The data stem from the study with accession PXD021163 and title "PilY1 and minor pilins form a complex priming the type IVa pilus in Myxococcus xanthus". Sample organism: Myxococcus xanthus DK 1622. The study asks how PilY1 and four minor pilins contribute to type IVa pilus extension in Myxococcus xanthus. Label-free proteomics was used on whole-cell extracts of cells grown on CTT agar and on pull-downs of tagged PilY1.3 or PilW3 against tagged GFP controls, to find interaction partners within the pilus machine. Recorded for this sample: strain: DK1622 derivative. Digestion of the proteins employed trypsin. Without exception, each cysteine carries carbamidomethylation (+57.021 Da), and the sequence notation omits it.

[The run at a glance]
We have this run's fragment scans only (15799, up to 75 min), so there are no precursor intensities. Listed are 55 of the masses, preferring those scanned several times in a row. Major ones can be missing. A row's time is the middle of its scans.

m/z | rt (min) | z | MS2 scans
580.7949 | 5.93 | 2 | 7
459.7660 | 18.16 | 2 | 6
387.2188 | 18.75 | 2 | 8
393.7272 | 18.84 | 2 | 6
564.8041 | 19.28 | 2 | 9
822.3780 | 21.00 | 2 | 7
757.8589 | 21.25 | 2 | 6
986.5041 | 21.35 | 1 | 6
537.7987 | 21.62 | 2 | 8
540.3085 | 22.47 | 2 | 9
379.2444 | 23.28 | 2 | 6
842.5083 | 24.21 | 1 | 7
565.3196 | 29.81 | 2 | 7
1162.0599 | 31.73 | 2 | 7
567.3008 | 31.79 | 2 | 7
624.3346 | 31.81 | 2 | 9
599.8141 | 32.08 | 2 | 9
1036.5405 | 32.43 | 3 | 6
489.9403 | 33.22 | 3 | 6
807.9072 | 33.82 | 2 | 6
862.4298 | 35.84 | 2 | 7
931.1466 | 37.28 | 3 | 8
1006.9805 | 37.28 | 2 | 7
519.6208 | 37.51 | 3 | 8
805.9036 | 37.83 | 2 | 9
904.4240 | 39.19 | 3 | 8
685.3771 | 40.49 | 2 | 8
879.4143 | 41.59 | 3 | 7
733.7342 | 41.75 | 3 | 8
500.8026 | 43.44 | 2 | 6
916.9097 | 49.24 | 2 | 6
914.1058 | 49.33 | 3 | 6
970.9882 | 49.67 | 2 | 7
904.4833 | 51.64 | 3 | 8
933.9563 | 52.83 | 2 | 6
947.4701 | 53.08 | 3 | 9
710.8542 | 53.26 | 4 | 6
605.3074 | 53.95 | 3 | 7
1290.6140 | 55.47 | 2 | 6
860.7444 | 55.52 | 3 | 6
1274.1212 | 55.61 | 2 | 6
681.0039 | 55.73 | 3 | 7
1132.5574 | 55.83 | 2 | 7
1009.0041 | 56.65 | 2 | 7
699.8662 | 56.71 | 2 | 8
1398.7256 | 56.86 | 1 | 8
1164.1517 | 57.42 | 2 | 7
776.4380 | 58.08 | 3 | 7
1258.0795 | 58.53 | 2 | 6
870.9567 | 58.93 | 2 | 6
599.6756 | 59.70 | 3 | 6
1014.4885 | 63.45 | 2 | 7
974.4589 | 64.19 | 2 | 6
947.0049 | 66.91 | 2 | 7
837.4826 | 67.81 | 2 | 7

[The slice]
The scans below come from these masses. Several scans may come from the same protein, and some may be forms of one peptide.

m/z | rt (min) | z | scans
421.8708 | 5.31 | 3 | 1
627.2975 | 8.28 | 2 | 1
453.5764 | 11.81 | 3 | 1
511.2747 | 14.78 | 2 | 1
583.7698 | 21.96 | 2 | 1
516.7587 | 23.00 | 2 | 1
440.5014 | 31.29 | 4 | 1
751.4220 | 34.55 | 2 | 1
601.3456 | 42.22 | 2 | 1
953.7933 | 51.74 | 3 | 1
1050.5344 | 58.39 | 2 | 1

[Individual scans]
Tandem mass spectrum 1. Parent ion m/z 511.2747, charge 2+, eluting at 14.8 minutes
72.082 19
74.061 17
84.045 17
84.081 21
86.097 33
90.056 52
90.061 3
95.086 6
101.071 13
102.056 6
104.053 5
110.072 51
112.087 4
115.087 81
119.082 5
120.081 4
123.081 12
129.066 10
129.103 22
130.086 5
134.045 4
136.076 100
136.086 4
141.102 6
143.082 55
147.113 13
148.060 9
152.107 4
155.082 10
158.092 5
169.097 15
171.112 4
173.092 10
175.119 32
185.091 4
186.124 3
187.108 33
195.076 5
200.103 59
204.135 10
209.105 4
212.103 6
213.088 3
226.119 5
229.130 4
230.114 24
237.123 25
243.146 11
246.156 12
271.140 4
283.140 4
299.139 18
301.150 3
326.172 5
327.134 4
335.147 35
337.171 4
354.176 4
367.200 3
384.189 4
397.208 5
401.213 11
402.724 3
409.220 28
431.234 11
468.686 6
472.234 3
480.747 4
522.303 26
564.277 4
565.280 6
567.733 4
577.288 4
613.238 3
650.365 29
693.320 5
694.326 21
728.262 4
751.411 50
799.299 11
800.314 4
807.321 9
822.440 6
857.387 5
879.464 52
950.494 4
Sequence: AAGATQLYAR
Confidence: 0.99
Other contenders: none
Fragment ions: 136.076 Imm-Y | 115.087 a(2) | 200.103 b(3) | 143.082 b(2) | 879.464 y(8) | 751.411 y(6) | 86.097 Imm-L/I | 175.119 y(1) | 650.365 y(5) | 409.220 y(3) | 522.303 y(4) | 230.114 int(TQ) | 84.045 Imm-Q-NH3 | 74.061 Imm-T | 101.071 Imm-Q | 246.156 y(2) | 243.146 a(4) | 431.234 y(8)-H2O++ | 129.066 int(AG) | 173.092 int(AT) | 155.082 int(AT-H2O) | 212.103 int(TQ-H2O) | 822.440 y(7) | 158.092 y(1)-NH3 | 271.140 b(4) | 229.130 y(2)-NH3 | 112.087 Imm-R-NH3 | 354.176 b(5)-H2O | 283.140 int(ATQ-H2O) | 402.724 y(7)-H2O++ | 367.200 y(6)-H2O++ | 301.150 int(ATQ)

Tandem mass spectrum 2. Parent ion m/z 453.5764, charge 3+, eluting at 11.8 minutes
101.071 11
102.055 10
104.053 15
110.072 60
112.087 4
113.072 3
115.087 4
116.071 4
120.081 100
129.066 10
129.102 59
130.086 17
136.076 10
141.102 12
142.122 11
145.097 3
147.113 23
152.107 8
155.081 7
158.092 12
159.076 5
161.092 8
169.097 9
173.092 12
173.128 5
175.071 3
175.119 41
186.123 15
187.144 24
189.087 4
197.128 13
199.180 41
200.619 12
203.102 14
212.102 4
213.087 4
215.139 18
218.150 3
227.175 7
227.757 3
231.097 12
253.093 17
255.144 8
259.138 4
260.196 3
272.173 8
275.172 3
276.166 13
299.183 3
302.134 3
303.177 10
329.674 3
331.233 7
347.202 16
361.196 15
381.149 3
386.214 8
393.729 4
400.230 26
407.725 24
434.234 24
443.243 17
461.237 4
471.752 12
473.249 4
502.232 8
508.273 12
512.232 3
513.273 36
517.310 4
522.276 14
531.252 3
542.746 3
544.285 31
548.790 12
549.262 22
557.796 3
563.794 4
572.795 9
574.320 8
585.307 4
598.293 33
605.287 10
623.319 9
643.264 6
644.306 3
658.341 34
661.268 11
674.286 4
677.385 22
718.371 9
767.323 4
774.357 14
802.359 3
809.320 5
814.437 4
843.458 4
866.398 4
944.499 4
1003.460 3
Sequence: LTEATGKPDDALK
Confidence: 0.99
Other contenders: none
Fragment ions: 129.102 y(1)-H2O | 658.341 y(6) | 598.293 b(12)-NH3++ | 187.144 a(2) | 147.113 y(1) | 215.139 b(2) | 130.086 y(1)-NH3 | 197.128 b(2)-H2O | 508.273 y(10)++ | 102.055 Imm-E | 623.319 y(12)++ | 572.795 y(11)++ | 331.233 y(3) | 843.458 y(8) | 944.499 y(9) | 563.794 y(11)-H2O++ | 329.674 y(6)++ | 260.196 y(2)

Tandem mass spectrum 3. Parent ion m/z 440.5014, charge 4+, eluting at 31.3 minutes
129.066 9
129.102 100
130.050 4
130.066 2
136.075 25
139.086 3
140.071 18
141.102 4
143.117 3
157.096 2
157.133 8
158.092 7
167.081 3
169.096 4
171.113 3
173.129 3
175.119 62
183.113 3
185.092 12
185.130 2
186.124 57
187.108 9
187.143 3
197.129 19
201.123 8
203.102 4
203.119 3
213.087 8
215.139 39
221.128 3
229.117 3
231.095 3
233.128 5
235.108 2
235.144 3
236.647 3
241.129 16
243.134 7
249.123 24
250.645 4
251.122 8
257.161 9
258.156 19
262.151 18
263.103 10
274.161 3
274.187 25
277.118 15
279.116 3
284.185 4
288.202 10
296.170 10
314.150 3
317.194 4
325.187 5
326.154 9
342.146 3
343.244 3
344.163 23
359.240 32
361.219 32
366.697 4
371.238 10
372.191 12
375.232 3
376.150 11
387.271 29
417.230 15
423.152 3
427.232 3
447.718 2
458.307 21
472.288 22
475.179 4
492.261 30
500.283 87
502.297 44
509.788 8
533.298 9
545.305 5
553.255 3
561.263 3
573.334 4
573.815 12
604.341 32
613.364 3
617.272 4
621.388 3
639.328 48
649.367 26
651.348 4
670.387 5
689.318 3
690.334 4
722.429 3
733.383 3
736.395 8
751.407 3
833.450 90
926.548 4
Sequence: TRLELGAGKPYDVAIR
Confidence: 0.99
Other contenders: none
Fragment ions: 833.450 y(7) | 500.283 b(4) | 175.119 y(1) | 186.124 b(3)++ | 359.240 y(3) | 136.075 Imm-Y | 472.288 a(4) | 458.307 y(4) | 258.156 b(2) | 241.129 b(2)-NH3 | 417.230 y(7)++ | 573.815 y(11)++ | 376.150 int(PYD) | 288.202 y(2) | 371.238 b(3) | 257.161 int(AGK) | 509.788 y(9)++ | 736.395 y(6) | 158.092 y(1)-NH3 | 545.305 y(10)++ | 670.387 b(6) | 250.645 b(4)++ | 573.334 y(5) | 651.348 b(12)++ | 926.548 b(9) | 613.364 b(5) | 343.244 a(3)

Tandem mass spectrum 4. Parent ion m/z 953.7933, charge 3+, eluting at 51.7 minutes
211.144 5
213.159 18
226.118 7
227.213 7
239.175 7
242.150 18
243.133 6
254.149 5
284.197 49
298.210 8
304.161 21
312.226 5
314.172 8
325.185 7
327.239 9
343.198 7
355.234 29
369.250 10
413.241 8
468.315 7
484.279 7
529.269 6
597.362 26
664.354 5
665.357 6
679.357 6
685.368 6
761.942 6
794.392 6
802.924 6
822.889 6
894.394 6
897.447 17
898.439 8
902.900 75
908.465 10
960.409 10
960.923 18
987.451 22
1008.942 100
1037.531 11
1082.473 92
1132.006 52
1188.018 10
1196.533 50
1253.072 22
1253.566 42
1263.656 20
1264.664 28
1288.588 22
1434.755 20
Sequence: LAVALEVFPDCPTLECTPQREEER
Confidence: 0.90
Other contenders: none
Fragment ions: 1008.942 y(16)++ | 1082.473 y(17)++ | 902.900 y(14)++ | 1132.006 y(18)++ | 1196.533 y(19)++ | 284.197 b(3) | 1253.566 y(20)++ 13C | 355.234 b(4) | 597.362 b(6) | 1253.072 y(20)++ | 1288.588 y(21)++ | 304.161 y(2) | 242.150 int(AVA) | 960.409 y(15)++ | 1188.018 y(19)-NH3++ | 327.239 a(4) | 413.241 int(VALE) | 314.172 int(ALE) | 226.118 int(PQ) | 468.315 b(5) | 243.133 int(LE) | 894.394 y(14)-NH3++ | 822.889 y(13)++

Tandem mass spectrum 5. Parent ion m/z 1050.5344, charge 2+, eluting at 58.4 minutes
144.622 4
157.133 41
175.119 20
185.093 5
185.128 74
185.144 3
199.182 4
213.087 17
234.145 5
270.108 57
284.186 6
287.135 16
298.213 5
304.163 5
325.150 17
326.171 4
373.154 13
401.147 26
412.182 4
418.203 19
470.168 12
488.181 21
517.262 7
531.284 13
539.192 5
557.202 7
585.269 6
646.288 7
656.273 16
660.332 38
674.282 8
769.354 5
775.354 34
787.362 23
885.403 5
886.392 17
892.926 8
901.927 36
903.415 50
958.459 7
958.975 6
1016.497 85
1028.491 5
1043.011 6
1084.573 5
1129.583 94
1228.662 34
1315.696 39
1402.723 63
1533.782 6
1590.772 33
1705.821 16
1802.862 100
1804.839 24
Sequence: ALIPDGMSSVLLQDEINER
Confidence: 0.99
Other contenders: none
Fragment ions: 1802.862 y(16) | 1129.583 y(9) | 1016.497 y(8) | 185.128 b(2) | 1402.723 y(12) | 270.108 int(PDG) | 903.415 y(7) | 157.133 a(2) | 1315.696 y(11) | 660.332 y(5) | 901.927 y(16)++ | 1228.662 y(10) | 775.354 y(6) | 1590.772 y(14) | 401.147 int(PDGM) | 488.181 int(PDGMS) | 175.119 y(1) | 418.203 y(3) | 886.392 y(7)-NH3 | 213.087 int(PD) | 287.135 y(2)-NH3 | 1705.821 y(15) | 531.284 y(4) | 892.926 y(16)-H2O++ | 958.459 y(17)++ | 1533.782 y(13) | 298.213 b(3) | 885.403 y(7)-H2O | 304.163 y(2) | 185.093 int(PD-CO) | 1084.573 b(11) | 326.171 int(IPD)

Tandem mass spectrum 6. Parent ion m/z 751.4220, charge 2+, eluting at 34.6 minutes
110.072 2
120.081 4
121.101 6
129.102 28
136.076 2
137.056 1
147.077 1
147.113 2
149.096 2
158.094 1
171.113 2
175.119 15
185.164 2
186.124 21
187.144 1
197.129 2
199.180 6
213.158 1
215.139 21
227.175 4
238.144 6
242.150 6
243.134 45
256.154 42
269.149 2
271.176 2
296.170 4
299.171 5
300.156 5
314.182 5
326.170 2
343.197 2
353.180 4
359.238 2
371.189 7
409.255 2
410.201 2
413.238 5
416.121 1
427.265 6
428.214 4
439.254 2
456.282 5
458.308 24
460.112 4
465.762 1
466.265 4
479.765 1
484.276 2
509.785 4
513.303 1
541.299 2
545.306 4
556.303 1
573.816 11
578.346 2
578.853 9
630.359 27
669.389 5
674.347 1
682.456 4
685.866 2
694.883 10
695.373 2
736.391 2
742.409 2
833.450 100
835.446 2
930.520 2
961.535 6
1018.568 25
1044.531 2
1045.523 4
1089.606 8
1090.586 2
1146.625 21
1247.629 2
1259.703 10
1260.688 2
Against scan 3, this peptide measures about 257.15 Da lighter. Shared peaks include that scan's y(1), y(3), y(4), y(6), y(7), y(9)++, y(10)++ and y(11)++. Moved by the same mass: that scan's b(4) to 243.134 (b(2) here), b(6) to 413.238 (b(4) here), b(9) to 669.389 (b(7) here).
Sequence: LELGAGKPYDVAIR
Confidence: 0.99
Other contenders: none
Fragment ions: 833.450 y(7) | 243.134 b(2) | 630.359 y(12)++ | 1018.568 y(9) | 458.308 y(4) | 1146.625 y(11) | 215.139 a(2) | 186.124 int(GK) | 175.119 y(1) | 573.816 y(11)++ | 694.883 y(13)++ | 1259.703 y(12) | 1089.606 y(10) | 371.189 int(ELGA) | 242.150 int(LGA) | 961.535 y(8) | 314.182 int(GAGK) | 456.282 a(5) | 413.238 b(4) | 299.171 int(LGAG) | 300.156 int(ELG) | 669.389 b(7) | 466.265 b(5)-H2O | 509.785 y(9)++ | 545.306 y(10)++ | 484.276 b(5) | 1044.531 b(10) | 171.113 int(LG) | 541.299 b(6) | 271.176 y(2)-NH3 | 742.409 p-H2O++ | 136.076 Imm-Y | 359.238 y(3) | 685.866 y(13)-H2O++ | 736.391 y(6) | 513.303 a(6) | 556.303 y(5)-NH3 | 158.094 y(1)-NH3

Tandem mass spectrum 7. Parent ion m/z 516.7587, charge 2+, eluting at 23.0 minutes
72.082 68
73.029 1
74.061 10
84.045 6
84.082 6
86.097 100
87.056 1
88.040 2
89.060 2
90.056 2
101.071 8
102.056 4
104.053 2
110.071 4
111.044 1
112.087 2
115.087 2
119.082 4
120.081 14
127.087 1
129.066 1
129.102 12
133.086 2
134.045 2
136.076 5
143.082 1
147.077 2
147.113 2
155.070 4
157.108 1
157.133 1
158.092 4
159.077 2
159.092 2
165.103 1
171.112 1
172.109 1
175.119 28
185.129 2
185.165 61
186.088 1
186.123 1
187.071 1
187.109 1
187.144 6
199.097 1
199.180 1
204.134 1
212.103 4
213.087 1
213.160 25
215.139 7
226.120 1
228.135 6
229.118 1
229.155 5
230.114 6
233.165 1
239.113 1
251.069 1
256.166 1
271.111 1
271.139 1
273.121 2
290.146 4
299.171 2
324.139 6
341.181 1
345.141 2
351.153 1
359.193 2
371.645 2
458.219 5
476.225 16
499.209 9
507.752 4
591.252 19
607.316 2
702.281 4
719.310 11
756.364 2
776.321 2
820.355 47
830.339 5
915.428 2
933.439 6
Sequence: VLTQDWDR
Confidence: 0.99
Other contenders: none
Fragment ions: 86.097 Imm-L/I | 72.082 Imm-V | 185.165 a(2) | 820.355 y(6) | 175.119 y(1) | 213.160 b(2) | 591.252 y(4) | 476.225 y(3) | 719.310 y(5) | 74.061 Imm-T | 101.071 Imm-Q | 215.139 int(LT) | 933.439 y(7) | 84.045 Imm-Q-NH3 | 230.114 int(TQ) | 187.144 int(LT-CO) | 458.219 y(3)-H2O | 212.103 int(TQ-H2O) | 507.752 p-H2O++ | 702.281 y(5)-NH3 | 290.146 y(2) | 158.092 y(1)-NH3 | 273.121 y(2)-NH3 | 88.040 Imm-D | 159.092 Imm-W | 112.087 Imm-R-NH3 | 345.141 int(TQD) | 915.428 y(7)-H2O | 157.108 y(1)-H2O | 351.153 y(5)-H2O++

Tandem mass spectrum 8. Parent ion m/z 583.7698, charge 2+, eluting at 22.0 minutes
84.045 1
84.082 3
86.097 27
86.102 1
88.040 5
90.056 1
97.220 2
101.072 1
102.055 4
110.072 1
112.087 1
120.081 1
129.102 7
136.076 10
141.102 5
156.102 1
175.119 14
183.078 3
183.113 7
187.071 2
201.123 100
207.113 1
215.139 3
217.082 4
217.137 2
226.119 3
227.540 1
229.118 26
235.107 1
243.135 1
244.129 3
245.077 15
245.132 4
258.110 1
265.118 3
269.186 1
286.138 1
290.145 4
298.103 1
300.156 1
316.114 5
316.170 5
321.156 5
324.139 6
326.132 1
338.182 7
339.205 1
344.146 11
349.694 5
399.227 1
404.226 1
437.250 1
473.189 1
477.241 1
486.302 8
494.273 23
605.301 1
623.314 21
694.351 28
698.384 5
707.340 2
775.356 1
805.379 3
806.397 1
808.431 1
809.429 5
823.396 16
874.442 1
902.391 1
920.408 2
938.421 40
Sequence: DLDEAEGVYR
Confidence: 0.99
Other contenders: none
Fragment ions: 201.123 a(2) | 938.421 y(8) | 694.351 y(6) | 86.097 Imm-L/I | 229.118 b(2) | 494.273 y(4) | 623.314 y(5) | 823.396 y(7) | 245.077 int(DE) | 175.119 y(1) | 344.146 b(3) | 136.076 Imm-Y | 338.182 y(2) | 321.156 y(2)-NH3 | 88.040 a(1) | 316.114 int(DEA) | 217.082 int(DE-CO) | 102.055 Imm-E | 805.379 y(7)-H2O | 920.408 y(8)-H2O | 187.071 int(EG) | 437.250 y(3) | 473.189 b(4) | 84.045 Imm-E-H2O | 477.241 y(4)-NH3 | 605.301 y(5)-H2O | 298.103 int(DEA-H2O) | 258.110 int(AEG) | 286.138 int(EGV) | 112.087 Imm-R-NH3 | 326.132 b(3)-H2O

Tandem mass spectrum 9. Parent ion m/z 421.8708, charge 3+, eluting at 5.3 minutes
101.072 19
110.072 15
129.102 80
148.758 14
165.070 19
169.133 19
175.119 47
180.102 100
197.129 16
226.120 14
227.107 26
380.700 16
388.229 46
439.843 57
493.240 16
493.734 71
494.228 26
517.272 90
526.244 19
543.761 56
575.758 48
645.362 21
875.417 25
Sequence: IM[+15.9949]QDDKENVR
Confidence: 0.99
Other contenders: none
Fragment ions: 517.272 y(4) | 493.734 y(8)-NH3++ | 543.761 y(9)-CH4SO++ | 575.758 y(9)++ | 175.119 y(1) | 388.229 y(3) | 875.417 y(7) | 645.362 y(5) | 101.072 Imm-Q | 380.700 y(6)++ | 197.129 b(2)-CH4SO | 493.240 y(8)-H2O++

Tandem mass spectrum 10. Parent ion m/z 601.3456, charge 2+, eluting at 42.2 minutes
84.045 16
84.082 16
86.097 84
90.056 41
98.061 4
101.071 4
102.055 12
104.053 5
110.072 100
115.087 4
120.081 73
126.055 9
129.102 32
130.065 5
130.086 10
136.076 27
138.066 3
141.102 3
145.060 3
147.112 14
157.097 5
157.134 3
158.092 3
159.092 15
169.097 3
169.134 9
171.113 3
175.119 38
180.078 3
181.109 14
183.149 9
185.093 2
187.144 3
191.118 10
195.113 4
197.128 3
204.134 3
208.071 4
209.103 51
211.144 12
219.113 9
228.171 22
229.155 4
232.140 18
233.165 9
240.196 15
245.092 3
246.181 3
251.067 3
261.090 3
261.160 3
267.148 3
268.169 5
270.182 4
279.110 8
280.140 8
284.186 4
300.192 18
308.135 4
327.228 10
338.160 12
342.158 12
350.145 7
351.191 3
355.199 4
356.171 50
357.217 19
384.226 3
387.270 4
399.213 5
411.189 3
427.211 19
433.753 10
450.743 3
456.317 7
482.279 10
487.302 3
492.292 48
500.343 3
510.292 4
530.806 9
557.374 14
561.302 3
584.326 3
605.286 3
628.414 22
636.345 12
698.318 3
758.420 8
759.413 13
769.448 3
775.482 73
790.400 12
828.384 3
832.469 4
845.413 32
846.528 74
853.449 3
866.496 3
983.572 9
Sequence: FAHAFAGLLVR
Confidence: 0.99
Other contenders: none
Fragment ions: 110.072 Imm-H | 86.097 Imm-L/I | 846.528 y(8) | 775.482 y(7) | 120.081 Imm-F | 209.103 int(AH) | 356.171 b(3) | 492.292 y(9)++ | 175.119 y(1) | 628.414 y(6) | 427.211 b(4) | 181.109 int(AH-CO) | 557.374 y(5) | 338.160 b(3)-H2O | 191.118 a(2) | 983.572 y(9) | 219.113 b(2) | 280.140 int(AHA) | 399.213 b(8)-H2O++ | 387.270 y(3) | 171.113 int(GL) | 158.092 y(1)-NH3

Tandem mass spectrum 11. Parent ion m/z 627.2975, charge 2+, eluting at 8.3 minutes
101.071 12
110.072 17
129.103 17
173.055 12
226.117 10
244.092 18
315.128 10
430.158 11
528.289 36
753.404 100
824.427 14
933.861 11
Sequence: DGAADAPQPAAGGR
Confidence: 0.90
Other contenders: none
Fragment ions: 753.404 y(8) | 528.289 y(6) | 244.092 b(3) | 824.427 y(9) | 101.071 Imm-Q | 173.055 b(2) | 430.158 b(5) | 226.117 int(PQ) | 315.128 b(4)

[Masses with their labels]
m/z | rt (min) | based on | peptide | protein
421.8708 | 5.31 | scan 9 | IM[+15.9949]QDDKENVR | Membrane protein (Q1CY80)
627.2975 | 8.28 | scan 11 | DGAADAPQPAAGGR | Peptidase, S9C (Acylaminoacyl-peptidase) subfamily (Q1CY03)
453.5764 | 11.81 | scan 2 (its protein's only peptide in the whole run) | LTEATGKPDDALK | Adenylate/guanylate cyclase domain protein (Q1D4R0) (rests on one peptide)
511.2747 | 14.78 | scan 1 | AAGATQLYAR | Membrane protein (Q1CY80)
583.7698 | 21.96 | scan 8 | DLDEAEGVYR | Membrane protein (Q1CY80)
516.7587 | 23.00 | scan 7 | VLTQDWDR | Peptidase, S9C (Acylaminoacyl-peptidase) subfamily (Q1CY03)
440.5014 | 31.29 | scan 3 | TRLELGAGKPYDVAIR | Membrane protein (Q1CY80)
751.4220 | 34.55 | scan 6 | LELGAGKPYDVAIR | Membrane protein (Q1CY80)
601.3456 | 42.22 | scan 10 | FAHAFAGLLVR | Membrane protein (Q1CY80)
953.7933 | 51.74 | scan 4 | LAVALEVFPDCPTLECTPQREEER | Peptidase, S9C (Acylaminoacyl-peptidase) subfamily (Q1CY03)
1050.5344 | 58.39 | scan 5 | ALIPDGMSSVLLQDEINER | Membrane protein (Q1CY80)

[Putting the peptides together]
- Scans 1, 3, 5, 6, 8, 9 and 10: 7 peptides of Membrane protein (MXAN_6520, Q1CY80). These scans cover residues 13-23, 101-110, 347-362, 508-526, 540-549 and 703-712 of its 894 residues.
- Scans 4, 7 and 11: 3 peptides of Peptidase, S9C (Acylaminoacyl-peptidase) subfamily (MXAN_6601, Q1CY03). These scans cover residues 193-216, 368-375 and 417-430 of its 730 residues.